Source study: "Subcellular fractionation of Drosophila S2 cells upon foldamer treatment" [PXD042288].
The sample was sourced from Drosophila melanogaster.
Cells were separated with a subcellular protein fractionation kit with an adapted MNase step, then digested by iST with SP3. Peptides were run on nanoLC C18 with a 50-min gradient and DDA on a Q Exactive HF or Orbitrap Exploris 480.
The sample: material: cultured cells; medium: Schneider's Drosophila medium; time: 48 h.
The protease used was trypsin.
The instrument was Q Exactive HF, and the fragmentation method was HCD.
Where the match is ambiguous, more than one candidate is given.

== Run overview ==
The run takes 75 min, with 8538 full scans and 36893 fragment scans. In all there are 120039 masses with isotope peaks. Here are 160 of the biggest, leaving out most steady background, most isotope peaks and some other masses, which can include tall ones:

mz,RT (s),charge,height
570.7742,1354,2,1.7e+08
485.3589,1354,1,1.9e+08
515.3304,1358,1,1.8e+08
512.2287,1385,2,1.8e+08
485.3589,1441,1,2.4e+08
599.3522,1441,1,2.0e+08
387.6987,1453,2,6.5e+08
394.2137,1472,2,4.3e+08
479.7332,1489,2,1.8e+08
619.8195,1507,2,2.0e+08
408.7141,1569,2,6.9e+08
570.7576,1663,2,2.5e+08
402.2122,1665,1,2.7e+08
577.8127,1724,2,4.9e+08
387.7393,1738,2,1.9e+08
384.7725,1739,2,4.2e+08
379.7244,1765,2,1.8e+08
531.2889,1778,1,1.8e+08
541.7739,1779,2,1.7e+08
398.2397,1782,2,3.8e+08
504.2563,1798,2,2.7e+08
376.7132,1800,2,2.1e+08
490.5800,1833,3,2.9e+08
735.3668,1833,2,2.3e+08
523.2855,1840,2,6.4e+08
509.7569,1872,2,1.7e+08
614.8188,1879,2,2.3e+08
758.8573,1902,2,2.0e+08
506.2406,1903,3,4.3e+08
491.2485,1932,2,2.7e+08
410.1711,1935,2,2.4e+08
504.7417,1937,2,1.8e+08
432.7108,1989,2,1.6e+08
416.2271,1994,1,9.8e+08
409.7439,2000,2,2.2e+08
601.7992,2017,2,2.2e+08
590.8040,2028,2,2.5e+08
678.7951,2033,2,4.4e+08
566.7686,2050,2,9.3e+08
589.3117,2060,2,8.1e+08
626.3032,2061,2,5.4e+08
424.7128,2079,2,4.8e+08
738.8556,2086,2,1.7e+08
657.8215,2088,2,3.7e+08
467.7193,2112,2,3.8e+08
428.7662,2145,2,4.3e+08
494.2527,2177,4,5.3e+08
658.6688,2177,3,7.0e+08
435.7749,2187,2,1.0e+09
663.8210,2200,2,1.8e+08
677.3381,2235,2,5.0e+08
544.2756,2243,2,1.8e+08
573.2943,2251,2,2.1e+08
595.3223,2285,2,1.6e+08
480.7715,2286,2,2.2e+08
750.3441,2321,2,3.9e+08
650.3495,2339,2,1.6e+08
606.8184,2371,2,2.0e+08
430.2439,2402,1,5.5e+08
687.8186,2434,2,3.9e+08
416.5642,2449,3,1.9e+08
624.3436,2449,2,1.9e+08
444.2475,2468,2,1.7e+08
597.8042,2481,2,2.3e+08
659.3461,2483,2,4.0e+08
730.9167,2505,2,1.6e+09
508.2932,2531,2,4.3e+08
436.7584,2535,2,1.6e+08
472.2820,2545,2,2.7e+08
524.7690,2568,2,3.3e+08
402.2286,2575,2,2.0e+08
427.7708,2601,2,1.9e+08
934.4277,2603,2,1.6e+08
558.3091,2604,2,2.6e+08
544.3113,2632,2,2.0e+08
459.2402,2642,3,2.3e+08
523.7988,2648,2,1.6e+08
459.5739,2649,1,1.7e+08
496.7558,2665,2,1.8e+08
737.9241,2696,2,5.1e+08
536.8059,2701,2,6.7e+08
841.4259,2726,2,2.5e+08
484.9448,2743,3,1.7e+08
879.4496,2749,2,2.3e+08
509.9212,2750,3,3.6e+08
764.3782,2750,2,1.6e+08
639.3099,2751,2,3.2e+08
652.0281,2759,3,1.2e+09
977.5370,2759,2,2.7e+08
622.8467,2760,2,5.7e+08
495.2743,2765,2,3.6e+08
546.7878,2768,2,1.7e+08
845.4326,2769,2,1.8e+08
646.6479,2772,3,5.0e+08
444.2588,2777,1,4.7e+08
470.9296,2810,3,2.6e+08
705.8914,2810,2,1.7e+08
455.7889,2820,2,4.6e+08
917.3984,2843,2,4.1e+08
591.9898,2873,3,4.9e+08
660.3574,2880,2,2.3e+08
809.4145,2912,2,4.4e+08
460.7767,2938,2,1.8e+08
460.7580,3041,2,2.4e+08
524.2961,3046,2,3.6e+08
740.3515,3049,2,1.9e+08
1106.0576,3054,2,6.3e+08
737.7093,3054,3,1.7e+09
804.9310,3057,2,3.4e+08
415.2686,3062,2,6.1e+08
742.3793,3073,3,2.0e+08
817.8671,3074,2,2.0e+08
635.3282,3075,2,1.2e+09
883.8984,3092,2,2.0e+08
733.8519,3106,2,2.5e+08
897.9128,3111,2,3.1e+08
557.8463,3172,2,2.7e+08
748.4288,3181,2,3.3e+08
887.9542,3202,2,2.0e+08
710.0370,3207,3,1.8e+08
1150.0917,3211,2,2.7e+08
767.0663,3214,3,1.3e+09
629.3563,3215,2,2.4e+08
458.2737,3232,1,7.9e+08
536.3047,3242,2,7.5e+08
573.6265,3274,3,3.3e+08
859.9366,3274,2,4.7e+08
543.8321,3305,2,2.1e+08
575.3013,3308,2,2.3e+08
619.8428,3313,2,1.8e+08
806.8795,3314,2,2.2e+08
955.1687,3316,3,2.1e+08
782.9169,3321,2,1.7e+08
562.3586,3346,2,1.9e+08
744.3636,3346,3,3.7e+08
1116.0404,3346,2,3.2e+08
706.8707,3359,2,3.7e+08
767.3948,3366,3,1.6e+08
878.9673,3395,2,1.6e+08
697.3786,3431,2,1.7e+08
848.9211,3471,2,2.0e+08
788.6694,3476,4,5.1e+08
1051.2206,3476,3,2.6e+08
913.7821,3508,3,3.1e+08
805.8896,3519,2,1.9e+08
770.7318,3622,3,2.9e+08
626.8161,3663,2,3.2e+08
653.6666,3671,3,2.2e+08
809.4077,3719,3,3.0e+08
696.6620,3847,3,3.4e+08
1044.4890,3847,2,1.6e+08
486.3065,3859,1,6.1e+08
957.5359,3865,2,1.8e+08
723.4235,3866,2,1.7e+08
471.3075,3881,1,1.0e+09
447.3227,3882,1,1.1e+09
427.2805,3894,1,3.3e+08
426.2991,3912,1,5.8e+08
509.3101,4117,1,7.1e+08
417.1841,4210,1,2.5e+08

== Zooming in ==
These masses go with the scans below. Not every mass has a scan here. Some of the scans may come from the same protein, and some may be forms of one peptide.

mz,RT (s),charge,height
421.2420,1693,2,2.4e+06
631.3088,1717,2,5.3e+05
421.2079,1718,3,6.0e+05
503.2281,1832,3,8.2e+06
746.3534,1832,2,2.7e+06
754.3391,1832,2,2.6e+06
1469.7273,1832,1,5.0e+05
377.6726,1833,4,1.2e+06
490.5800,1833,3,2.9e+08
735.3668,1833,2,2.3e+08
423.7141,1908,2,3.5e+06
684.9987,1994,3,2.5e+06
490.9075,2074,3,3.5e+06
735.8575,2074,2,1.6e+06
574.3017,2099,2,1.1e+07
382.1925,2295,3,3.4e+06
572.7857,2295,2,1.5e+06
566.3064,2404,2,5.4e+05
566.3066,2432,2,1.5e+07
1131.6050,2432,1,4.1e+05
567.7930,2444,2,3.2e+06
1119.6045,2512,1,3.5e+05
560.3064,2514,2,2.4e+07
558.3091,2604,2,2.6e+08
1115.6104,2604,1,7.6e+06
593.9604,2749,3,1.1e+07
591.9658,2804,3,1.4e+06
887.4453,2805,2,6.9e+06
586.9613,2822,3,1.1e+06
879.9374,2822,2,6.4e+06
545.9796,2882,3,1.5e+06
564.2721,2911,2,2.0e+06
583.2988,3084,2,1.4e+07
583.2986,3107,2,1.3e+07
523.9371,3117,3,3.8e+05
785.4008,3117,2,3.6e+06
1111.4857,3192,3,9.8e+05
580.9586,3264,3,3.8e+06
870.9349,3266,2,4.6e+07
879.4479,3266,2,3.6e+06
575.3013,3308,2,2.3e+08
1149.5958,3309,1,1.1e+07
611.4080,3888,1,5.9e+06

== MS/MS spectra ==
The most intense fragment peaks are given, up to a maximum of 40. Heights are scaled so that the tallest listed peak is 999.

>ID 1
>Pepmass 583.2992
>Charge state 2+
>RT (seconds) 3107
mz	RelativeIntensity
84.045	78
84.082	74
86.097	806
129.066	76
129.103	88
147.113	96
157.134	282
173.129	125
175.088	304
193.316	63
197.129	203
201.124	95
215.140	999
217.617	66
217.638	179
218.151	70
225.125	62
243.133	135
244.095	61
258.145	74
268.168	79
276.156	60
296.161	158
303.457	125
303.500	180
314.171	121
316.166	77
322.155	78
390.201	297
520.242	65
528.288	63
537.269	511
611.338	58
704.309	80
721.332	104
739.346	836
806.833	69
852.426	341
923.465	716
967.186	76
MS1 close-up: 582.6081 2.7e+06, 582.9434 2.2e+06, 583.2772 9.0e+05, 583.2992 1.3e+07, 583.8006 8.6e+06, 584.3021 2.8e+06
What it could be:
#1 EIALW(+15.99)FNEK (fairly confident)
Source protein: Nucleoside diphosphate kinase (awd, P08879)
Fragment assignments:
a2+	215.140
y5+	739.346
immonium L/I	86.097
y7+	923.465
y4+	537.269
y6+	852.426
y3+	390.201
b3-H2O+	296.161
b2+	243.133
b3+	314.171
y5-H2O+	721.332
y1+	147.113
y1-H2O+	129.103
immonium E-H2O	84.045
int. LW(+15.99)	316.166
y2-H2O+	258.145
immonium K-NH3	84.082
y4-NH3+	520.242
b2-H2O+	225.125
int. NE	244.095
y2+	276.156

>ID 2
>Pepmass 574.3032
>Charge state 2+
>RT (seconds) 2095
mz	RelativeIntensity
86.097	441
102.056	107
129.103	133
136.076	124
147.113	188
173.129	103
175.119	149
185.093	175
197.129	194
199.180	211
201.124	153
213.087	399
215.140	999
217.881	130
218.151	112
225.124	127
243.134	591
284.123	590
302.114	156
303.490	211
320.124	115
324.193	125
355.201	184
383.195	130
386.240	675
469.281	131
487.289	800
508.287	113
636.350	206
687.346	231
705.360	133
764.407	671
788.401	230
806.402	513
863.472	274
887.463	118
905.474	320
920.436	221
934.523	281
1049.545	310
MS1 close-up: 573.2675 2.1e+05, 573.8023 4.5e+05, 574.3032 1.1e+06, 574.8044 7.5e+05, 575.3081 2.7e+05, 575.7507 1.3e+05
What it could be:
#1 ELVTW(+31.99)TPAAK (fairly confident)
Source protein: Nucleoside diphosphate kinase (awd, P08879)
Fragment assignments:
a2+	215.140
y5+	487.289
y4+	386.240
b2+	243.134
y7+	806.402
immonium L/I	86.097
y8+	905.474
y6-H2O+	687.346
y7-H2O+	788.401
y1+	147.113
int. TW(+31.99)-H2O	302.114
y2-NH3+	201.124
y6+	705.360
y1-H2O+	129.103
y5-H2O+	469.281
b2-H2O+	225.124
b3-H2O+	324.193
y8-H2O+	887.463
int. TW(+31.99)	320.124
y2+	218.151
a1+	102.056

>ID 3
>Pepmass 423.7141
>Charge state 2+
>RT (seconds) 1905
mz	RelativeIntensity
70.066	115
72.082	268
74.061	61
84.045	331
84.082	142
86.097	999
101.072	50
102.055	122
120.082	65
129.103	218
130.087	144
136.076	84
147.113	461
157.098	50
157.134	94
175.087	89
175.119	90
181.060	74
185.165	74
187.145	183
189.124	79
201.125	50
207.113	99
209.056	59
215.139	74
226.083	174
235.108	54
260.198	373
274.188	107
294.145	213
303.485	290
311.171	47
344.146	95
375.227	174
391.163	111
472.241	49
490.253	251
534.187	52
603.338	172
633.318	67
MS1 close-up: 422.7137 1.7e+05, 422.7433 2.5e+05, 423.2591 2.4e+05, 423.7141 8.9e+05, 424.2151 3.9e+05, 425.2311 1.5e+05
What it could be:
#1 ENLDDLK (confident)
Source protein: Sodium/potassium-transporting ATPase subunit alpha (Atpalpha, P13607)
Fragment assignments:
immonium L/I	86.097
y1+	147.113
y2+	260.198
immonium E-H2O	84.045
y4+	490.253
y1-H2O+	129.103
b2-H2O+	226.083
y3+	375.227
y5+	603.338
y1-NH3+	130.087
immonium K-NH3	84.082
a1+	102.055
int. LDD	344.146
y4-H2O+	472.241

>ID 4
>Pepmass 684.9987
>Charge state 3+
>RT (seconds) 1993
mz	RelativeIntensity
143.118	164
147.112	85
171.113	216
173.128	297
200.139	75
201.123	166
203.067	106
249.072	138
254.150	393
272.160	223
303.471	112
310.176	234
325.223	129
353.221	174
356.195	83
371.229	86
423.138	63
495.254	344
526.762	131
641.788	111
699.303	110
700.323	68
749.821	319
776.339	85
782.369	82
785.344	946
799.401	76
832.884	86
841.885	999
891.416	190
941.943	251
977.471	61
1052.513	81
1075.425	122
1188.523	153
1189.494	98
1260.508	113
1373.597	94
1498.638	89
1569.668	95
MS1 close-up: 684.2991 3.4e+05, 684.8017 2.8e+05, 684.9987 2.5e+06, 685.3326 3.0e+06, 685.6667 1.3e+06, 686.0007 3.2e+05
What it could be:
#1 VATVIATDDDNRTADGQYK (confident)
Source protein: Sodium/potassium-transporting ATPase subunit alpha (Atpalpha, P13607)
Fragment assignments:
y15++	841.885
y14++	785.344
b3-H2O+	254.150
y4+	495.254
y13++	749.821
int. TV-CO	173.128
y17++	941.943
y2+	310.176
b3+	272.160
b2+	171.113
y16++	891.416
b4-H2O+	353.221
int. TV	201.123
a2+	143.118
y9++	526.762
y11++	641.788
y12++	699.303
y14+	1569.668
y13+	1498.638
b4+	371.229
y15-H2O++	832.884
y14-H2O++	776.339
y1+	147.112
y7+	782.369
y9+	1052.513
y18++	977.471

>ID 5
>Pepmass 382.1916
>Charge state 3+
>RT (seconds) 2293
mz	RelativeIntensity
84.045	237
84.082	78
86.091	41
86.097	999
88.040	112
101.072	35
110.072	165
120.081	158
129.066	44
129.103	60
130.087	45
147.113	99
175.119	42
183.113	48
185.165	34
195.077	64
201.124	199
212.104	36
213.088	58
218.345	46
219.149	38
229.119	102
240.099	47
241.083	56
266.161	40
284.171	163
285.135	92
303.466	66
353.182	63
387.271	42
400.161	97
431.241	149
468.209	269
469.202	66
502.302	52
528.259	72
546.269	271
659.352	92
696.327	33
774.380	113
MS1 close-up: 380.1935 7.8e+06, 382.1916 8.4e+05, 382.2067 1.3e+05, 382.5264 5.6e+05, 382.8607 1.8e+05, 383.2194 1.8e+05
What it could be:
#1 QELDIDFHK (confident)
Source protein: Sodium/potassium-transporting ATPase subunit alpha (Atpalpha, P13607)
Fragment assignments:
immonium L/I	86.097
y4+	546.269
b4-H2O+	468.209
immonium E-H2O	84.045
int. LD-CO	201.124
immonium H	110.072
y2+	284.171
immonium F	120.081
y3+	431.241
y6+	774.380
immonium D	88.040
int. LD	229.119
y1+	147.113
int. DFH	400.161
y5+	659.352
int. FH	285.135
immonium K-NH3	84.082
y4-H2O+	528.259
b3-H2O+	353.182
y1-H2O+	129.103
b2-NH3+	241.083
b2-H2O+	240.099
y1-NH3+	130.087
y2-H2O+	266.161
a1+	101.072
b6-H2O+	696.327

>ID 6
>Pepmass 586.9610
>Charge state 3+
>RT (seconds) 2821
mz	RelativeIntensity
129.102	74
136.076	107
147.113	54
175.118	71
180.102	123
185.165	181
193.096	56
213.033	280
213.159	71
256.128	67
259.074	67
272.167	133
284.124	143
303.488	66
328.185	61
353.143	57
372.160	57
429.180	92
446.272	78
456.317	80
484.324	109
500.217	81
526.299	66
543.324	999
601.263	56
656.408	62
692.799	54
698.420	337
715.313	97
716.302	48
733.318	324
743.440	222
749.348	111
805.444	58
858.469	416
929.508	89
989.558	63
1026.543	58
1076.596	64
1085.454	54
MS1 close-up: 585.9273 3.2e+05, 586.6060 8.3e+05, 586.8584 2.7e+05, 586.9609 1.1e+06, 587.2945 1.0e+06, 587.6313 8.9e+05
What it could be:
#1 QM(+15.99)LGATN(+0.98)PADSLPGTIR (tentative)
#2 Q(+0.98)M(+15.99)LGATNPADSLPGTIR (tentative)
Source protein: Nucleoside diphosphate kinase (awd, P08879)
Fragment assignments (first sequence):
y5+	543.324
y8+	858.469
b7+	733.318
y7+	743.440
int. N(+0.98)PA	284.124
y5++	272.167
b7-H2O+	715.313
b4-NH3+	429.180
y9+	929.508
b5-NH3+	500.217
y4+	446.272
y1+	175.118
b2-NH3+	259.074
int. PGT	256.128
y5-NH3+	526.299
y6+	656.408
y10+	1026.543
b3-NH3+	372.160
b6-NH3+	601.263
b11-H2O+	1085.454

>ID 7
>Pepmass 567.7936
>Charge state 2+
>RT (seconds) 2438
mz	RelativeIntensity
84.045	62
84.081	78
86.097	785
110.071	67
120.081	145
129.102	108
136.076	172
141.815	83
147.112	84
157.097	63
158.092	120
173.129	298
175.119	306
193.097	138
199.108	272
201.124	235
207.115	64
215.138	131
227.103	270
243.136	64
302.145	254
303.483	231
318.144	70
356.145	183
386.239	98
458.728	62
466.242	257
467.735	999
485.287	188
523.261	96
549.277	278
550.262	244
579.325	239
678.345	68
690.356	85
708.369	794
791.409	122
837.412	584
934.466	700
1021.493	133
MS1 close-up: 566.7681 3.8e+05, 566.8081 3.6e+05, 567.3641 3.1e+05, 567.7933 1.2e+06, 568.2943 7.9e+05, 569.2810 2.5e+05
What it could be:
#1 ISPEELYQR (confident)
Source protein: Sodium/potassium-transporting ATPase subunit alpha (Atpalpha, P13607)
Fragment assignments:
y7++	467.735
y5+	708.369
immonium L/I	86.097
y7+	934.466
y6+	837.412
y1+	175.119
a2+	173.129
int. PE-CO	199.108
int. PE	227.103
y3+	466.242
y4+	579.325
b2+	201.124
int. PEE	356.145
immonium Y	136.076
y8+	1021.493
int. EL-CO	215.138
y1-NH3+	158.092
y5-H2O+	690.356
int. EL	243.136
y7-H2O++	458.728
immonium E-H2O	84.045

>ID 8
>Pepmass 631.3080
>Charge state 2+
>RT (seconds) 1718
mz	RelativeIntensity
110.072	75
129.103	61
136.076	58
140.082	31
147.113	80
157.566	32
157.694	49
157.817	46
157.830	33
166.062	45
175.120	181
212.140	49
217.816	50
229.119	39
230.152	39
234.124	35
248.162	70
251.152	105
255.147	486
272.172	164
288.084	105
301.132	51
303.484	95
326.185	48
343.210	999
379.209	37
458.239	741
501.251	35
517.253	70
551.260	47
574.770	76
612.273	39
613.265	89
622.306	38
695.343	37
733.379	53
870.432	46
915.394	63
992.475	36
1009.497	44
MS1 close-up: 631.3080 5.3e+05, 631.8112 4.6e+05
What it could be:
#1 LDYHQEEVTK (confident)
Source protein: SD01637p (Paip1, Q7K581)
Fragment assignments:
y1+	147.113
y9++	574.770
immonium H	110.072
y2+	248.162
y8++	517.253
b7+	915.394
y1-H2O+	129.103
immonium Y	136.076
y6+	733.379
y7+	870.432
y2-H2O+	230.152
b2+	229.119
p-H2O++	622.306

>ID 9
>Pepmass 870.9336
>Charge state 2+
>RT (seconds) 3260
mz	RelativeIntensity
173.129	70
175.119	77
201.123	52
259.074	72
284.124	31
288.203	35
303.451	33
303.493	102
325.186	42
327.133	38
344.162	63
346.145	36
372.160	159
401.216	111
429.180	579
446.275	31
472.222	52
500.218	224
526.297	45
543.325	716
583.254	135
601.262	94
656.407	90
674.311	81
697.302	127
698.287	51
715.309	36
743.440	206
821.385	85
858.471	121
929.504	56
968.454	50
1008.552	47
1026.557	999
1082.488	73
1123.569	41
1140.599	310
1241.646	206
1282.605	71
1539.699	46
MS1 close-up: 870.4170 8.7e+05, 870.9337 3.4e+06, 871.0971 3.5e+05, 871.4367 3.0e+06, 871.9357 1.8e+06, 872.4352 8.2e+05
What it could be:
#1 (-17.03)-QM(+15.99)LGATNPADSLPGTIR (confident)
Source protein: Nucleoside diphosphate kinase (awd, P08879)
Fragment assignments:
y10+	1026.557
y5+	543.325
b4+	429.180
y11+	1140.599
b5+	500.218
y12+	1241.646
y7+	743.440
b3+	372.160
b6-H2O+	583.254
b7-H2O+	697.302
y8+	858.471
b6+	601.262
y6+	656.407
y1+	175.119
b2+	259.074
a3+	344.162
y9+	929.504
a5+	472.222
b7-NH3+	698.287
y10-H2O+	1008.552
y5-NH3+	526.297
y11-NH3+	1123.569
b7+	715.309
y2+	288.203
int. PAD	284.124
y4+	446.275
Likely co-fragmented peptide: TVEQSLNFFGTDPER [z=2] - b2+ 201.123, y3+ 401.216, y6+ 674.311, y9+ 1082.488, y11+ 1282.605, y13+ 1539.699

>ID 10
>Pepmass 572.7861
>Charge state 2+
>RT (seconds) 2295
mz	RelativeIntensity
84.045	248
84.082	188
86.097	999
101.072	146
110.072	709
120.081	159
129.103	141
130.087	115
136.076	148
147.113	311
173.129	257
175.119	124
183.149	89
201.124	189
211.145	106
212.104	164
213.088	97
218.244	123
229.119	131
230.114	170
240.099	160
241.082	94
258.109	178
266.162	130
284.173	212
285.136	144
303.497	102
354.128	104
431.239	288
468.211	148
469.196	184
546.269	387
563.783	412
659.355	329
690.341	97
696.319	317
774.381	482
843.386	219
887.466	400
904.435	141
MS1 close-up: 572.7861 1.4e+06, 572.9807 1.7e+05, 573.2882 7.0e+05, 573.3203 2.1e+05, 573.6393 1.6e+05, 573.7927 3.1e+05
The same neutral mass as scan 5, at another charge and at about the same time. Recurring here: that scan's y1+, y2+, y3+, y4+, y5+ and y6+.
What it could be:
#1 QELDIDFHK (confident)
Source protein: Sodium/potassium-transporting ATPase subunit alpha (Atpalpha, P13607)
Fragment assignments:
immonium L/I	86.097
immonium H	110.072
y6+	774.381
p-H2O++	563.783
y7+	887.466
y4+	546.269
y5+	659.355
b6-H2O+	696.319
y1+	147.113
y3+	431.239
immonium E-H2O	84.045
b7-H2O+	843.386
y2+	284.173
int. LD-CO	201.124
immonium K-NH3	84.082
b4-NH3+	469.196
b2+	258.109
a2+	230.114
b2-H2O+	240.099
immonium F	120.081
b4-H2O+	468.211
a1+	101.072
int. FH	285.136
y1-H2O+	129.103
int. LD	229.119
y2-H2O+	266.162
y1-NH3+	130.087
b2-NH3+	241.082

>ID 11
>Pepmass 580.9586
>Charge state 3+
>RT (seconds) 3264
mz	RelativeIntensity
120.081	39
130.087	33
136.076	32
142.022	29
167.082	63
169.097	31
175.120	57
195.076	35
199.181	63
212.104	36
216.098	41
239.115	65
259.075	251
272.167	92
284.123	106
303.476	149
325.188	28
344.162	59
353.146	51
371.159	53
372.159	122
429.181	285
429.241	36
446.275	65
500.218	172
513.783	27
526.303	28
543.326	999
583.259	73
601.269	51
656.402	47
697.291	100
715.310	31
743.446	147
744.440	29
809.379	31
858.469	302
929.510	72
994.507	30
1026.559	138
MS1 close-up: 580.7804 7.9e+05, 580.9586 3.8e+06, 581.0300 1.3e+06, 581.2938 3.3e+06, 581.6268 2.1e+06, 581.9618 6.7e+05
The same neutral mass as scan 9, at another charge and at about the same time. Recurring here: that scan's b7+, y1+, y4+, y5+, y7+, y8+, y9+ and y10+.
What it could be:
#1 (-17.03)-QM(+15.99)LGATNPADSLPGTIR (confident)
Source protein: Nucleoside diphosphate kinase (awd, P08879)
Fragment assignments:
y5+	543.326
y8+	858.469
b4+	429.181
b2+	259.075
b5+	500.218
y7+	743.446
y10+	1026.559
b3+	372.159
int. PAD	284.123
y5++	272.167
b6-H2O+	583.259
y9+	929.510
y4+	446.275
a3+	344.162
y1+	175.120
int. PADS	371.159
b6+	601.269
int. TN	216.098
int. NP	212.104
b2-CH4SO+	195.076
b7+	715.310
int. PA	169.097
y5-NH3+	526.303
y10++	513.783

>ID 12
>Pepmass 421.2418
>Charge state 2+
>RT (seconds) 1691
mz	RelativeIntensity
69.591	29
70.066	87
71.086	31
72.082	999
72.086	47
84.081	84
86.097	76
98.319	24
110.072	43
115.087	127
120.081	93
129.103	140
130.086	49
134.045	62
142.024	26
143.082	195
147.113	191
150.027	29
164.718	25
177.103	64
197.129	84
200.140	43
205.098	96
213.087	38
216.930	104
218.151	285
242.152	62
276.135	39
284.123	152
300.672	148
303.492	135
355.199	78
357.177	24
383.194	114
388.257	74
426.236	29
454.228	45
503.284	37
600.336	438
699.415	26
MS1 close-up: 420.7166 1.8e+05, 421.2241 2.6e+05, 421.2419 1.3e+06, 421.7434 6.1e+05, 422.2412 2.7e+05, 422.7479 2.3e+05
What it could be:
#1 AAVPDAVAK (confident)
Source protein: Sodium/potassium-transporting ATPase subunit alpha (Atpalpha, P13607)
Fragment assignments:
immonium V	72.082
y6+	600.336
y2+	218.151
b2+	143.082
y1+	147.113
int. PDA	284.123
y6++	300.672
y1-H2O+	129.103
a2+	115.087
int. AVPD	383.194
immonium P	70.066
immonium K-NH3	84.081
int. VP	197.129
y4+	388.257
b3+	242.152
y1-NH3+	130.086
b5+	454.228
y2-H2O+	200.140
int. PD	213.087
y5+	503.284
a5+	426.236
int. DAVA	357.177

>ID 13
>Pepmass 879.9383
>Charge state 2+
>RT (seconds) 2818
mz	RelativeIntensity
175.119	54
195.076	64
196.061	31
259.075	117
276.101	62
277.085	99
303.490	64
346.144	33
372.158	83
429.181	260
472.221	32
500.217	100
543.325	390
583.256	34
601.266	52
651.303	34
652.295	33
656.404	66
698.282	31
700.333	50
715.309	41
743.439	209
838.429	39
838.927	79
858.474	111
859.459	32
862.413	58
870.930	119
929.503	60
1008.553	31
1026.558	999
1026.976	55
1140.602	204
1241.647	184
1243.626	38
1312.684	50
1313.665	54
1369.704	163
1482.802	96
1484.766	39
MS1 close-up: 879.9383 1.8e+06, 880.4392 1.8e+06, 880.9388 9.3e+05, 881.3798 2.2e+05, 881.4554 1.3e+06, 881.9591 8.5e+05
Against scan 11, the neutral mass is about 18.01 Da heavier. Shared peaks include scan 11's y1+, y5+, y7+, y8+, y9+ and y10+. Shifted by that mass: that scan's b2+ to 277.085.
What it could be:
#1 Q(+0.98)M(+15.99)LGATNPADSLPGTIR (confident)
Source protein: Nucleoside diphosphate kinase (awd, P08879)
Fragment assignments:
y10+	1026.558
y5+	543.325
b4-H2O+	429.181
y7+	743.439
y11+	1140.602
y12+	1241.647
y14+	1369.704
p-H2O++	870.930
b2-H2O+	259.075
y8+	858.474
b5-H2O+	500.217
b2+	277.085
y15+	1482.802
b3-H2O+	372.158
y6+	656.404
y9+	929.503
y1+	175.119
b6-H2O+	601.266
y13+	1312.684
b7-H2O+	715.309
y10-H2O+	1008.553

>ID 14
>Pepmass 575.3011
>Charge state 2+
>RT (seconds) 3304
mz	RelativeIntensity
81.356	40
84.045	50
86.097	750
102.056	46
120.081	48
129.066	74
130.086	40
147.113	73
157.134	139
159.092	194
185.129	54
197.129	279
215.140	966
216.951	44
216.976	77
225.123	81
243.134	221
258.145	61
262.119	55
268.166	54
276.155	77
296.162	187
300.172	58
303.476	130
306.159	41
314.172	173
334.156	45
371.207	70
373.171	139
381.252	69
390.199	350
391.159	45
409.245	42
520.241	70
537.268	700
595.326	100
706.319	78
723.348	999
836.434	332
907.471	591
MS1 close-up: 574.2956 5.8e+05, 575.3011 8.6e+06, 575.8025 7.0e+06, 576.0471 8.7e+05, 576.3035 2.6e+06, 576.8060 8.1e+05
Relative to scan 1, this peptide measures about 16.00 Da lighter. Recurring here: scan 1's b2+, b3+, y1+, y2+, y3+ and y4+. Moved by the same mass: scan 1's y5+ to 723.348, y6+ to 836.434, y7+ to 907.471.
What it could be:
#1 EIALWFNEK (confident)
Source protein: Nucleoside diphosphate kinase (awd, P08879)
Fragment assignments:
y5+	723.348
a2+	215.140
immonium L/I	86.097
y4+	537.268
y7+	907.471
y3+	390.199
y6+	836.434
b2+	243.134
immonium W	159.092
b3-H2O+	296.162
b3+	314.172
y3-NH3+	373.171
int. IA-CO	157.134
b5-H2O+	595.326
b2-H2O+	225.123
y5-NH3+	706.319
y2+	276.155
y1+	147.113
int. ALW	371.207
y4-NH3+	520.241
y2-H2O+	258.145
int. LW	300.172
int. FN	262.119
int. IA	185.129
immonium E-H2O	84.045
immonium F	120.081
a1+	102.056
int. FNE	391.159
int. WF	334.156
b4-H2O+	409.245
int. WF-CO	306.159
y1-NH3+	130.086

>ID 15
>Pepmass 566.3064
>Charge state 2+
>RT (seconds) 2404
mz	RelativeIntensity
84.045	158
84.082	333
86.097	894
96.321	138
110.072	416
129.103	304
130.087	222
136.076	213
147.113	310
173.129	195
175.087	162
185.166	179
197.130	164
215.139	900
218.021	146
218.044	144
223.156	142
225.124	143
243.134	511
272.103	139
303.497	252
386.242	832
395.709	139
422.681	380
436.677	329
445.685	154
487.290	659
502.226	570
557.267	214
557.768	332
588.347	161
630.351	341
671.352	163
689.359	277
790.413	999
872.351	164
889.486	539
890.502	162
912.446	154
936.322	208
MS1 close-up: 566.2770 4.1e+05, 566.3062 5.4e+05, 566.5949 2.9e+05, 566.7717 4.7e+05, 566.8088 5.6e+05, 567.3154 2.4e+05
Compared with scan 2, this peptide measures about 15.99 Da lighter. The peaks in common include scan 2's b2+, y1+, y4+ and y5+. Moved by the same mass: scan 2's y6+ to 689.359, y7+ to 790.413, y8+ to 889.486.
What it could be:
#1 ELVTW(+15.99)TPAAK (fairly confident)
Source protein: Nucleoside diphosphate kinase (awd, P08879)
Fragment assignments:
y7+	790.413
a2+	215.139
immonium L/I	86.097
y4+	386.242
y5+	487.290
y8+	889.486
b2+	243.134
immonium K-NH3	84.082
y1+	147.113
y1-H2O+	129.103
y6+	689.359
y1-NH3+	130.087
y6-H2O+	671.352
immonium E-H2O	84.045
b2-H2O+	225.124
y7++	395.709

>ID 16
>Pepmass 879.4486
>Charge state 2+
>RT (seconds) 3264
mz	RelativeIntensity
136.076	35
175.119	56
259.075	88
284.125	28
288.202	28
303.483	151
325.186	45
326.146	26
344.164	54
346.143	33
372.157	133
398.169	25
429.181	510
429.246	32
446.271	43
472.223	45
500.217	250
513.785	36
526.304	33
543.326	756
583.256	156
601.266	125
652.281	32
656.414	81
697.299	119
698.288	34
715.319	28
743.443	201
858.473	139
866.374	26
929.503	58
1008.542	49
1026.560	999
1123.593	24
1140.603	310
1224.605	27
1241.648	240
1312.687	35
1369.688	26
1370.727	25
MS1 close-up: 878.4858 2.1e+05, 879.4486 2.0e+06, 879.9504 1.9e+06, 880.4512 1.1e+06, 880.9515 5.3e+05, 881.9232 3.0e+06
Compared with scan 13, this peptide measures about 0.98 Da lighter. Recurring here: scan 13's y7+, y8+, y9+, y10+, y11+, y12+, y13+ and y14+.
What it could be:
#1 QM(+15.99)LGATNPADSLPGTIR (confident)
Source protein: Nucleoside diphosphate kinase (awd, P08879)
Fragment assignments:
y10+	1026.560
y5+	543.326
b4-NH3+	429.181
y11+	1140.603
b5-NH3+	500.217
y12+	1241.648
y7+	743.443
y8+	858.473
b3-NH3+	372.157
b6-NH3+	601.266
b2-NH3+	259.075
y6+	656.414
y9+	929.503
y1+	175.119
y10-H2O+	1008.542
b3-CH4SO+	325.186
y4+	446.271
y10++	513.785
y13+	1312.687
y5-NH3+	526.304
y4-NH3+	429.246
y2+	288.202
b7-NH3+	715.319
int. PAD	284.125
y12-NH3+	1224.605
y14+	1369.688
int. NPAD	398.169
y11-NH3+	1123.593

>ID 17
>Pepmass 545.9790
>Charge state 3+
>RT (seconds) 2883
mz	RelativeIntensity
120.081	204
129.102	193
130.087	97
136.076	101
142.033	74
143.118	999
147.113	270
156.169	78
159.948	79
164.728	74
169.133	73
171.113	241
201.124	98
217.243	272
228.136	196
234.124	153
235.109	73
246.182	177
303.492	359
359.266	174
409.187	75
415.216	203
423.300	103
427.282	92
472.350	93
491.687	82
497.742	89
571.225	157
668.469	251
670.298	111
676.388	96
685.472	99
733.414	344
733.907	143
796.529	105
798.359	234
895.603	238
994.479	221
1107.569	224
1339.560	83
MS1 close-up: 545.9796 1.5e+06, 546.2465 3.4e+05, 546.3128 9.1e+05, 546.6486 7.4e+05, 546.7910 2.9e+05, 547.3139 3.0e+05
What it could be: no peptide assigned

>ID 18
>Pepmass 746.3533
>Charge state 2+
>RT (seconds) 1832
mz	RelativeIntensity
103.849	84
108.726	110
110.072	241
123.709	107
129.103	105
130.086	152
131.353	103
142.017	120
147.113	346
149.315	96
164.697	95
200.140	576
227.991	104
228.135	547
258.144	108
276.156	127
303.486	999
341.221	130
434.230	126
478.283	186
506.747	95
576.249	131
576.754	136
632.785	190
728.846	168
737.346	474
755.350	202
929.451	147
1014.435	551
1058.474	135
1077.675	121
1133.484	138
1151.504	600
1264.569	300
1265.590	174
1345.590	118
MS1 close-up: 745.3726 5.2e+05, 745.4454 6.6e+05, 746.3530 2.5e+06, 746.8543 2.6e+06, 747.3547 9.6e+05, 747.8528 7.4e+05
What it could be:
#1 NIIHGSDAVESAEK with a sodium ion in place of a proton (+21.982 Da) (unlocalised) (fairly confident)
Source protein: Nucleoside diphosphate kinase (awd, P08879)
Fragment assignments:
y11+	1151.504
a2+	200.140
y10+	1014.435
b2+	228.135
b7+	737.346
y1+	147.113
y12+	1264.569
immonium H	110.072
y7+	755.350
y12++	632.785
b4+	478.283
y1-NH3+	130.086
y11-H2O+	1133.484
y11++ isotope	576.754
b10+	1058.474
y11++	576.249
b3+	341.221
y2+	276.156
y4+	434.230
b13+	1345.590
y2-H2O+	258.144
y1-H2O+	129.103

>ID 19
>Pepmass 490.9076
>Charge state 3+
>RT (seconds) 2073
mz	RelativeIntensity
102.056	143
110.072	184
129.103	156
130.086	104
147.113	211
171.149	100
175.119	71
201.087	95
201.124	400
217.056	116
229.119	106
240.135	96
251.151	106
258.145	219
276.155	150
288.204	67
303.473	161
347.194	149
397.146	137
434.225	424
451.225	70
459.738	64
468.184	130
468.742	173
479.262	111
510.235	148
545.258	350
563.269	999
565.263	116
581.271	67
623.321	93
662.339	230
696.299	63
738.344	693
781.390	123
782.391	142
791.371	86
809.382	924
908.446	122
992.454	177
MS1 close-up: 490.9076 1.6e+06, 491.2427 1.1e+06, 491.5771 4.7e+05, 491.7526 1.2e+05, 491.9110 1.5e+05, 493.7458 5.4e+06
Compared with scan 18, this peptide measures about 20.99 Da lighter. The peaks in common include that scan's y1+, y2+ and y4+.
What it could be:
#1 N(+0.98)IIHGSDAVESAEK (confident)
Source protein: Nucleoside diphosphate kinase (awd, P08879)
Fragment assignments:
y5+	563.269
b8+	809.382
b7+	738.344
y4+	434.225
a2+	201.124
y5-H2O+	545.258
y6+	662.339
y2-H2O+	258.145
y1+	147.113
immonium H	110.072
y10+	992.454
y1-H2O+	129.103
y2+	276.155
y3+	347.194
immonium E	102.056
int. HGSD	397.146
a8+	781.390
b9+	908.446
y11++	565.263
b4+	479.262
b2+	229.119
int. IH	251.151
y1-NH3+	130.086
b4++	240.135
int. AE	201.087
b6+	623.321
b8-H2O+	791.371

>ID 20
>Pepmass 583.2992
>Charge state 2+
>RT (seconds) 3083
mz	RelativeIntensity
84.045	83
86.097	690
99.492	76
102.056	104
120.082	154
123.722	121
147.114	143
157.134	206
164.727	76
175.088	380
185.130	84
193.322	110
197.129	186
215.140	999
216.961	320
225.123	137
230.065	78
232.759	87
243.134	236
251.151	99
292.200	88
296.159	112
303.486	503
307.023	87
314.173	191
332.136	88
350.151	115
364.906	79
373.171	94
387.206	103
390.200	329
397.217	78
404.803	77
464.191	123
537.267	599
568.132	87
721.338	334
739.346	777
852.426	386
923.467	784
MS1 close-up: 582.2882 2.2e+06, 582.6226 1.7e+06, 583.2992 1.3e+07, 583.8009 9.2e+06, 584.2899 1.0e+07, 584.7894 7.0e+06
The same precursor as scan 1 and at about the same time. The peaks in common include scan 1's b2+, b3+, y1+, y3+, y4+, y5+, y6+ and y7+.
What it could be:
#1 EIALW(+15.99)FNEK (fairly confident)
Source protein: Nucleoside diphosphate kinase (awd, P08879)
Fragment assignments:
a2+	215.140
y7+	923.467
y5+	739.346
immonium L/I	86.097
y4+	537.267
y6+	852.426
y5-H2O+	721.338
y3+	390.200
b2+	243.134
int. IA-CO	157.134
b3+	314.173
immonium F	120.082
y1+	147.114
b2-H2O+	225.123
int. W(+15.99)F	350.151
b3-H2O+	296.159
a1+	102.056
int. ALW(+15.99)	387.206
y3-NH3+	373.171
int. IA	185.130
immonium E-H2O	84.045

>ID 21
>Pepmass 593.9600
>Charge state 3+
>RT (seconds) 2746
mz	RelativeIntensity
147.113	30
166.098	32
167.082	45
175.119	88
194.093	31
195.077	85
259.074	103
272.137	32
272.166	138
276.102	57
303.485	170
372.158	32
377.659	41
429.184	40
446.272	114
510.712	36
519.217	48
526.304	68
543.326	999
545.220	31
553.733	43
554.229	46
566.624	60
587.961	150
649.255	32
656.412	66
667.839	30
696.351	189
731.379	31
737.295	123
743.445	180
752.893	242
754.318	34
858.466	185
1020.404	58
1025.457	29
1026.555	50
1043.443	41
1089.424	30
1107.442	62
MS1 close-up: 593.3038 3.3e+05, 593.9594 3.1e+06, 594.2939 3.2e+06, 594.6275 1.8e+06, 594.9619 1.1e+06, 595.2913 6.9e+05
What it could be: no confident match

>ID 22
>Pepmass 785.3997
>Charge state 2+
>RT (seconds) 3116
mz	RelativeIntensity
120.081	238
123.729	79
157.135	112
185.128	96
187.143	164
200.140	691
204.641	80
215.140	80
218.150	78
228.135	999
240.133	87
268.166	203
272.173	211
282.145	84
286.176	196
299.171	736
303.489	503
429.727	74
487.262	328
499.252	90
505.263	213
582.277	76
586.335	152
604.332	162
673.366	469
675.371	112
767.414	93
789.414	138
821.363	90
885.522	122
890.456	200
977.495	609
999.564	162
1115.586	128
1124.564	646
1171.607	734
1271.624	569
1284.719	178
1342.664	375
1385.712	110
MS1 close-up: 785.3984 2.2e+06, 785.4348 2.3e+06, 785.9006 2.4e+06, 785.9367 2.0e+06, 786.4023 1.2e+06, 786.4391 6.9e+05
What it could be:
#1 NLAFFSTNAVEGTAK (confident)
Source protein: Sodium/potassium-transporting ATPase subunit alpha (Atpalpha, P13607)
Fragment assignments:
b2+	228.135
b3+	299.171
a2+	200.140
y11+	1124.564
y10+	977.495
y12+	1271.624
y13+	1342.664
immonium F	120.081
y5+	505.263
y9+	890.456
y6+	604.332
y8+	789.414
y7+	675.371
b3-NH3+	282.145
y2+	218.150
Likely co-fragmented peptide: ALTLGDNVLSVSQPR [z=2] - b2+ 185.128, y2+ 272.173, b3+ 286.176, y4+ 487.262, y5+ 586.335, y6+ 673.366, y8+ 885.522, y9+ 999.564, y11+ 1171.607

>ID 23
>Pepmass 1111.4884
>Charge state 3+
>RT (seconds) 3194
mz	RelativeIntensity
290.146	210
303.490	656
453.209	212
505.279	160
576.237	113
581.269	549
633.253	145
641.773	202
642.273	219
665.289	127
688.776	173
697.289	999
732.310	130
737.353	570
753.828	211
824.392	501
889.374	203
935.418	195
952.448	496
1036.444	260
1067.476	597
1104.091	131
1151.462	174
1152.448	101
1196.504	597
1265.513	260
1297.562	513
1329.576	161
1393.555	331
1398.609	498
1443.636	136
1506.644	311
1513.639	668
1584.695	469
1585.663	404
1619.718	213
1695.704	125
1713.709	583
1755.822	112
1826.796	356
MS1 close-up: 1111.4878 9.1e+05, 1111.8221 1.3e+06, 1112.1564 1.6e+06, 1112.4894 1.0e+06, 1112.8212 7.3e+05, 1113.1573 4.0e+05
What it could be:
#1 M(+15.99)TVAHM(+15.99)WFDNQIIEADTTEDQSGVQYDR (confident)
Source protein: Sodium/potassium-transporting ATPase subunit alpha (Atpalpha, P13607)
Fragment assignments:
b11++	697.289
y13+	1513.639
y9+	1067.476
y10+	1196.504
y15+	1713.709
y6+	737.353
y4+	581.269
y11+	1297.562
y7+	824.392
y12+	1398.609
y8+	952.448
y14+	1584.695
y16+	1826.796
b11+	1393.555
b12+	1506.644
b8+	1036.444
b10+	1265.513
b13+	1619.718
y3+	453.209
b12++	753.828
y2+	290.146
b7+	889.374
y8-NH3+	935.418
b9+	1151.462
b11-NH3++	688.776
b11-CH4SO+	1329.576
b10++	633.253
y15-H2O+	1695.704
b9++	576.237
b15-CH4SO+	1755.822

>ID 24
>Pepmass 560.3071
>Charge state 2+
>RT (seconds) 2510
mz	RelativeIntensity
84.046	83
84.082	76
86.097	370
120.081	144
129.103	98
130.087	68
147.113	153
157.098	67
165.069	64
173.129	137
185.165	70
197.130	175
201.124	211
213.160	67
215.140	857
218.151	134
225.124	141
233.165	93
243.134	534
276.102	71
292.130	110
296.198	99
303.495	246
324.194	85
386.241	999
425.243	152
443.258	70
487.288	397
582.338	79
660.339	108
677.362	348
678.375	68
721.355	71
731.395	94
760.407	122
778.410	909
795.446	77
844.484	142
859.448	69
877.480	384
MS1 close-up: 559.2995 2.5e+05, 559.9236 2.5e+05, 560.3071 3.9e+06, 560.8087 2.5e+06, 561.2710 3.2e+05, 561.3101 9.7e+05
Relative to scan 15, the neutral mass is about 12.00 Da lighter. Recurring here: that scan's b2+, y1+, y4+ and y5+. Moved by the same mass: that scan's y6+ to 677.362, y7+ to 778.410, y8+ to 877.480.
What it could be:
#1 ELVTW(+3.99)TPAAK (fairly confident)
Source protein: Nucleoside diphosphate kinase (awd, P08879)
Fragment assignments:
y4+	386.241
y7+	778.410
a2+	215.140
b2+	243.134
y5+	487.288
y8+	877.480
immonium L/I	86.097
y6+	677.362
y2-NH3+	201.124
y1+	147.113
b4-H2O+	425.243
b2-H2O+	225.124
y2+	218.151
y7-H2O+	760.407
int. TW(+3.99)	292.130
y6-NH3+	660.339
y1-H2O+	129.103
b3-H2O+	324.194
immonium E-H2O	84.046
immonium K-NH3	84.082
int. LV-CO	185.165
y1-NH3+	130.087
int. LV	213.160

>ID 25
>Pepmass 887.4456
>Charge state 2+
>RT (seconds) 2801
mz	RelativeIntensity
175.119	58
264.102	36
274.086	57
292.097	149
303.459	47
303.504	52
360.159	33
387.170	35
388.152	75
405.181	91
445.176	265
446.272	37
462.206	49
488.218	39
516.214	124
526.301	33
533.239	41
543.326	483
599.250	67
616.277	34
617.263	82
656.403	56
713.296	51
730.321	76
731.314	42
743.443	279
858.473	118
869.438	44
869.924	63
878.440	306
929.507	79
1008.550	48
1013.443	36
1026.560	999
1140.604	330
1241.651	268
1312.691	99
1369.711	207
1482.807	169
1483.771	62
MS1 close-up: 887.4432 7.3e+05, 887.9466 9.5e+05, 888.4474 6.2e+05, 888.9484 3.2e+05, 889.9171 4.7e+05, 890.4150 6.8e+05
Relative to scan 16, the neutral mass is about 15.99 Da heavier. Recurring here: that scan's y7+, y8+, y9+, y10+, y11+, y12+, y13+ and y14+.
What it could be:
#1 QM(+31.99)LGATNPADSLPGTIR (fairly confident)
Source protein: Nucleoside diphosphate kinase (awd, P08879)
Fragment assignments:
y10+	1026.560
y5+	543.326
y11+	1140.604
p-H2O++	878.440
y7+	743.443
y12+	1241.651
b4-NH3+	445.176
y14+	1369.711
y15+	1482.807
b2+	292.097
b5-NH3+	516.214
y8+	858.473
y13+	1312.691
b3+	405.181
b6-NH3+	617.263
y9+	929.507
b7-H2O+	730.321
b3-NH3+	388.152
y1+	175.119
b2-H2O+	274.086
b4+	462.206
y10-H2O+	1008.550
b5+	533.239
y4+	446.272
a2+	264.102
b10-H2O+	1013.443
b3-H2O+	387.170
b6-H2O+	616.277
y5-NH3+	526.301

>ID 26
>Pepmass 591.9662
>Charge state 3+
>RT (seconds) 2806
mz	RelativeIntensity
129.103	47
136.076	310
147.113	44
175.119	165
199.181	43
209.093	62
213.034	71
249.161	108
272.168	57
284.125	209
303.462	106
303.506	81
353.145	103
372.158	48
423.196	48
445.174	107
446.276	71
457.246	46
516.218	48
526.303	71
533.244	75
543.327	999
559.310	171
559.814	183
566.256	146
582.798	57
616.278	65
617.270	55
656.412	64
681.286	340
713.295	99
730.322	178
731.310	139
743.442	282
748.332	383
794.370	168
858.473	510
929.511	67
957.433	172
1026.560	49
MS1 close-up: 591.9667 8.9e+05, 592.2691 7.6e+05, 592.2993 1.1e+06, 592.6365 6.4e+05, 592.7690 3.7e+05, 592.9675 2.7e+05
The same neutral mass as scan 25, in a different charge state and at about the same time. Recurring here: scan 25's b5+, y1+, y4+, y5+, y7+, y8+, y9+ and y10+.
What it could be:
#1 QM(+31.99)LGATNPADSLPGTIR (fairly confident)
Source protein: Nucleoside diphosphate kinase (awd, P08879)
Fragment assignments:
y5+	543.327
y8+	858.473
b7+	748.332
y7+	743.442
int. PAD	284.125
b7-H2O+	730.322
y1+	175.119
b7-NH3+	731.310
b4-NH3+	445.174
b5+	533.244
y4+	446.276
y5-NH3+	526.303
y9+	929.511
b6-H2O+	616.278
y6+	656.412
y5++	272.168
b6-NH3+	617.270
y10+	1026.560
b5-NH3+	516.218
y14+++	457.246

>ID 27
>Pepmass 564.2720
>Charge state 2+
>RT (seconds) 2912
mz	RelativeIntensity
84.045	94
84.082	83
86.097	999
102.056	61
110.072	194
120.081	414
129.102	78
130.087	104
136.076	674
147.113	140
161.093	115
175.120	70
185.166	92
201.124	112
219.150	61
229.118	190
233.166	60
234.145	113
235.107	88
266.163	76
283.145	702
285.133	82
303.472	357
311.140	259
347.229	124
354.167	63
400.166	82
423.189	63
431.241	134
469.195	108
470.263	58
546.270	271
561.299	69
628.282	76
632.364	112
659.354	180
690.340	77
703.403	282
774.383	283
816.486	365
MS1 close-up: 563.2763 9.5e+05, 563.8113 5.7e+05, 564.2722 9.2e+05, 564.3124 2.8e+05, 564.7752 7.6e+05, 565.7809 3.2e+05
Compared with scan 5, the neutral mass is about 17.02 Da lighter. Shared peaks include that scan's y1+, y3+, y4+, y5+ and y6+.
What it could be:
#1 (-17.03)-QELDIDFHK (confident)
Source protein: Sodium/potassium-transporting ATPase subunit alpha (Atpalpha, P13607)
Fragment assignments:
immonium L/I	86.097
immonium F	120.081
y6+	774.383
y4+	546.270
immonium H	110.072
y5+	659.354
y1+	147.113
y3+	431.241
b4+	469.195
y1-NH3+	130.087
a1+	84.045
immonium K-NH3	84.082
int. DFH	400.166
y1-H2O+	129.102
y2-H2O+	266.163
b3+	354.167
immonium E	102.056

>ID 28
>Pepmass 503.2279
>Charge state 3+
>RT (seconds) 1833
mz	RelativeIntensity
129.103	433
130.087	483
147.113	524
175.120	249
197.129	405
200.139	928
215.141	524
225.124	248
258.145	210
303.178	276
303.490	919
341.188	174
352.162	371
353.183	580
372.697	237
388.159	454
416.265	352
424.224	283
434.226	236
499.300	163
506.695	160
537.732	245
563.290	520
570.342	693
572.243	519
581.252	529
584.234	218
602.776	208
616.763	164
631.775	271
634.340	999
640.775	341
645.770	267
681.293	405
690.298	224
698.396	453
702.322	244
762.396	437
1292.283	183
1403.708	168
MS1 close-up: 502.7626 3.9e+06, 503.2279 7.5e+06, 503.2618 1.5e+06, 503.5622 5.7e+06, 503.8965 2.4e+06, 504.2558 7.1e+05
Relative to scan 18, this peptide measures about 15.97 Da heavier. The peaks in common include scan 18's y1+ and y4+. Shifted by that mass, divided by the ion's charge: scan 18's y11++ to 584.234, y12++ to 640.775.
What it could be:
#1 NIIHGSDAVESAEK, carrying a calcium ion in place of two protons (+37.947 Da) at an undetermined site (fairly confident)
Source protein: Nucleoside diphosphate kinase (awd, P08879)
Fragment assignments:
a2+	200.139
b11++	581.252
y1+	147.113
b11-H2O++	572.243
y1-NH3+	130.087
b7++	388.159
y1-H2O+	129.103
b13++	681.293
y12++	640.775
y12-H2O++	631.775
b10++	537.732
y4+	434.226
y11++	584.234
y2-H2O+	258.145
b12++	616.763
y10-H2O++	506.695

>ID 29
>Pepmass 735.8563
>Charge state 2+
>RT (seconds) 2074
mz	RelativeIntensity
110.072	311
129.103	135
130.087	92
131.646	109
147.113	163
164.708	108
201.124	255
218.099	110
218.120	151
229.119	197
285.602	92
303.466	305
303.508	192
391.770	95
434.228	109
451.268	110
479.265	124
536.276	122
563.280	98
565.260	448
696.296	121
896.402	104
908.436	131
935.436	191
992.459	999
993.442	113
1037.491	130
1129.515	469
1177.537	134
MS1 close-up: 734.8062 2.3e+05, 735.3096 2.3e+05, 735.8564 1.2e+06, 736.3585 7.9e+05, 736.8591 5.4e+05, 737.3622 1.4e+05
Same neutral mass as scan 19, in a different charge state and at about the same time. The peaks in common include scan 19's b2+, b4+, b9+, y1+, y4+, y10+ and y11++.
What it could be:
#1 N(+0.98)IIHGSDAVESAEK (confident)
Source protein: Nucleoside diphosphate kinase (awd, P08879)
Fragment assignments:
y10+	992.459
y11+	1129.515
y11++	565.260
immonium H	110.072
a2+	201.124
b2+	229.119
y9+	935.436
y1+	147.113
y1-H2O+	129.103
b12-H2O+	1177.537
b9+	908.436
b10+	1037.491
b4+	479.265
b5+	536.276
a4+	451.268
y4+	434.228
y1-NH3+	130.087

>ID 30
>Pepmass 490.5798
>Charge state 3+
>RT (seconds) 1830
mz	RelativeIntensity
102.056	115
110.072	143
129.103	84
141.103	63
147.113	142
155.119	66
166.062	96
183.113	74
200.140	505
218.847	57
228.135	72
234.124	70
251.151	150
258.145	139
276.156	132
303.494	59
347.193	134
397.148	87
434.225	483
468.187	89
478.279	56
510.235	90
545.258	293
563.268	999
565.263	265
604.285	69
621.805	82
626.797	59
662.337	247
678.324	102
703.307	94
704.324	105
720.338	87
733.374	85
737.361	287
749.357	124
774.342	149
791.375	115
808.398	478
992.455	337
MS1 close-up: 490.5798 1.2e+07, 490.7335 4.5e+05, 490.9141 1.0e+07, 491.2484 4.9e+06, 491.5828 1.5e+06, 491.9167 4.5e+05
Compared with scan 29, the neutral mass is about 0.98 Da lighter. The peaks in common include that scan's y1+, y4+, y10+ and y11++. Shifted by that mass: scan 29's b2+ to 228.135, b4+ to 478.279.
What it could be:
#1 NIIHGSDAVESAEK (confident)
Source protein: Nucleoside diphosphate kinase (awd, P08879)
Fragment assignments:
y5+	563.268
a2+	200.140
y4+	434.225
b8+	808.398
y10+	992.455
y5-H2O+	545.258
b7+	737.361
y11++	565.263
y6+	662.337
int. IH	251.151
immonium H	110.072
y1+	147.113
y2-H2O+	258.145
y3+	347.193
y2+	276.156
immonium E	102.056
b8-NH3+	791.375
b7-NH3+	720.338
int. HGSD	397.148
y7+	733.374
y1-H2O+	129.103
y12++	621.805
b2+	228.135
b4+	478.279

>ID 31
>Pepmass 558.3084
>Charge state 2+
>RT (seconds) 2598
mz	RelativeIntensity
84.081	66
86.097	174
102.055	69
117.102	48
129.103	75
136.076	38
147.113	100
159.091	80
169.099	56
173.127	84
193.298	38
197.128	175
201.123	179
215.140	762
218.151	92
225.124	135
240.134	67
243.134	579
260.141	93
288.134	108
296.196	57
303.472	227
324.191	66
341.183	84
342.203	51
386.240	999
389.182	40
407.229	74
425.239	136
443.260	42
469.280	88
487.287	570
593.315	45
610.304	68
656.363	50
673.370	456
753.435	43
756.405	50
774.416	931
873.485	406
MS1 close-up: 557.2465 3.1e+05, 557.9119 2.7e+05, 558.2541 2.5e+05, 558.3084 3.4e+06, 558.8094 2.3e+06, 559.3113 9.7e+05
Compared with scan 24, the neutral mass is about 4.00 Da lighter. Shared peaks include that scan's b2+, y1+, y2+, y4+ and y5+. Moved by the same mass: that scan's y6+ to 673.370, y7+ to 774.416, y8+ to 873.485.
What it could be:
#1 ELVTWTPAAK (confident)
Source protein: Nucleoside diphosphate kinase (awd, P08879)
Fragment assignments:
y4+	386.240
y7+	774.416
a2+	215.140
b2+	243.134
y5+	487.287
y6+	673.370
y8+	873.485
y2-NH3+	201.123
immonium L/I	86.097
b4-H2O+	425.239
b2-H2O+	225.124
int. TW	288.134
y1+	147.113
int. TW-CO	260.141
y2+	218.151
y5-H2O+	469.280
int. TPAA	341.183
immonium W	159.091
y1-H2O+	129.103
a1+	102.055
int. PAA	240.134
b3-H2O+	324.191
immonium K-NH3	84.081
int. PA	169.099
b3+	342.203
y7-H2O+	756.405
int. TWT	389.182

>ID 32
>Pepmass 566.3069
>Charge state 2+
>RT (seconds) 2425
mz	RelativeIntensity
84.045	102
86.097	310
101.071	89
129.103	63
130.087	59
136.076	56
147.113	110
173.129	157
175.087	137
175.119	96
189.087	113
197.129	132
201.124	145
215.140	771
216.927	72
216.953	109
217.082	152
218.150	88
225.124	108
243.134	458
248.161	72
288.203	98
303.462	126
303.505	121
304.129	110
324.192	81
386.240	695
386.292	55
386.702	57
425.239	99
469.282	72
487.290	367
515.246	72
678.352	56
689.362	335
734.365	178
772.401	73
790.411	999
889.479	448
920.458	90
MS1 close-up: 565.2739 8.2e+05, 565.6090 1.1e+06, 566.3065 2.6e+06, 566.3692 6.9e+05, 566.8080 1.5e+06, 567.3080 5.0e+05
The same precursor as scan 15 and at about the same time. Shared peaks include scan 15's b2+, y1+, y4+, y5+, y6+, y7+ and y8+.
What it could be:
#1 ELVTW(+15.99)TPAAK (fairly confident)
Source protein: Nucleoside diphosphate kinase (awd, P08879)
Fragment assignments:
y7+	790.411
a2+	215.140
y4+	386.240
b2+	243.134
y8+	889.479
y5+	487.290
y6+	689.362
immonium L/I	86.097
y2-NH3+	201.124
int. TW(+15.99)	304.129
y1+	147.113
b2-H2O+	225.124
immonium E-H2O	84.045
b4-H2O+	425.239
y2+	218.150
b3-H2O+	324.192
y7-H2O+	772.401
y5-H2O+	469.282
y1-H2O+	129.103
y1-NH3+	130.087
y7-H2O++	386.702

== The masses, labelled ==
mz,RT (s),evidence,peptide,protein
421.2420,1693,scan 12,AAVPDAVAK,Atpalpha
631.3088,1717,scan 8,LDYHQEEVTK,Paip1
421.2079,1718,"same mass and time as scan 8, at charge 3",LDYHQEEVTK,Paip1
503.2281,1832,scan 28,NIIHGSDAVESAEK + a calcium ion in place of two protons (+37.947 Da) (site open),awd
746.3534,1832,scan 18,"NIIHGSDAVESAEK and a sodium ion in place of a proton (+21.982 Da), position not fixed by the fragments",awd
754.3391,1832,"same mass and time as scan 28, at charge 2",NIIHGSDAVESAEK + a calcium ion in place of two protons (+37.947 Da) (site open),awd
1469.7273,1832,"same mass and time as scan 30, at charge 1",NIIHGSDAVESAEK,awd
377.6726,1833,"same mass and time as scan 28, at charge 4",NIIHGSDAVESAEK with a calcium ion in place of two protons (+37.947 Da) (unlocalised),awd
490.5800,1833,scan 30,NIIHGSDAVESAEK,awd
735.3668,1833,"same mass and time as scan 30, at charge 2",NIIHGSDAVESAEK,awd
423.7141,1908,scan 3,ENLDDLK,Atpalpha
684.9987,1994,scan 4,VATVIATDDDNRTADGQYK,Atpalpha
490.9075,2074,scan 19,N(+0.98)IIHGSDAVESAEK,awd
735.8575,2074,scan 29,N(+0.98)IIHGSDAVESAEK,awd
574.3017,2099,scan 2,ELVTW(+31.99)TPAAK,awd
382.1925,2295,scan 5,QELDIDFHK,Atpalpha
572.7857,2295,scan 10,QELDIDFHK,Atpalpha
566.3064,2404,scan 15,ELVTW(+15.99)TPAAK,awd
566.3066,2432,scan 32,ELVTW(+15.99)TPAAK,awd
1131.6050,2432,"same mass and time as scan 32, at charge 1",ELVTW(+15.99)TPAAK,awd
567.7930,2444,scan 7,ISPEELYQR,Atpalpha
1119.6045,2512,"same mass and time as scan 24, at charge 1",ELVTW(+3.99)TPAAK,awd
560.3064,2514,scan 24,ELVTW(+3.99)TPAAK,awd
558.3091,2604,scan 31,ELVTWTPAAK,awd
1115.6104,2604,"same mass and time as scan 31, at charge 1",ELVTWTPAAK,awd
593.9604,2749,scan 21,no label,-
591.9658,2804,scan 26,QM(+31.99)LGATNPADSLPGTIR,awd
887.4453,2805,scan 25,QM(+31.99)LGATNPADSLPGTIR,awd
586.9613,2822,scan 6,QM(+15.99)LGATN(+0.98)PADSLPGTIR (site uncertain),awd
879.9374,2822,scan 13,Q(+0.98)M(+15.99)LGATNPADSLPGTIR,awd
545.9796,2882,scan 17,no label,-
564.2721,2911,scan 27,(-17.03)-QELDIDFHK,Atpalpha
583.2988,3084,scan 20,EIALW(+15.99)FNEK,awd
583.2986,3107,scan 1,EIALW(+15.99)FNEK,awd
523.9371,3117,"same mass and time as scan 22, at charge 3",NLAFFSTNAVEGTAK,Atpalpha
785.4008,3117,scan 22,NLAFFSTNAVEGTAK,Atpalpha
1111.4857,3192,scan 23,M(+15.99)TVAHM(+15.99)WFDNQIIEADTTEDQSGVQYDR,Atpalpha
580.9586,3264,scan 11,(-17.03)-QM(+15.99)LGATNPADSLPGTIR,awd
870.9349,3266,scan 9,(-17.03)-QM(+15.99)LGATNPADSLPGTIR,awd
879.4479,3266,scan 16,QM(+15.99)LGATNPADSLPGTIR,awd
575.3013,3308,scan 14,EIALWFNEK,awd
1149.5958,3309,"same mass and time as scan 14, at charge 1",EIALWFNEK,awd
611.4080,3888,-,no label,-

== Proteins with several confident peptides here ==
- Scans 1, 2, 6, 9, 11, 13, 14, 15, 16, 18, 19, 20, 24, 25, 26, 28, 29, 30, 31 and 32: 4 peptides of Nucleoside diphosphate kinase (awd, P08879). These scans cover residues 90-106 and 116-148 of its 153 residues.
- Scans 3, 4, 5, 7, 10, 12, 22, 23 and 27: 7 peptides of Sodium/potassium-transporting ATPase subunit alpha (Atpalpha, P13607). These scans cover residues 17-35, 48-72, 259-273, 404-431 and 615-623 of its 1041 residues.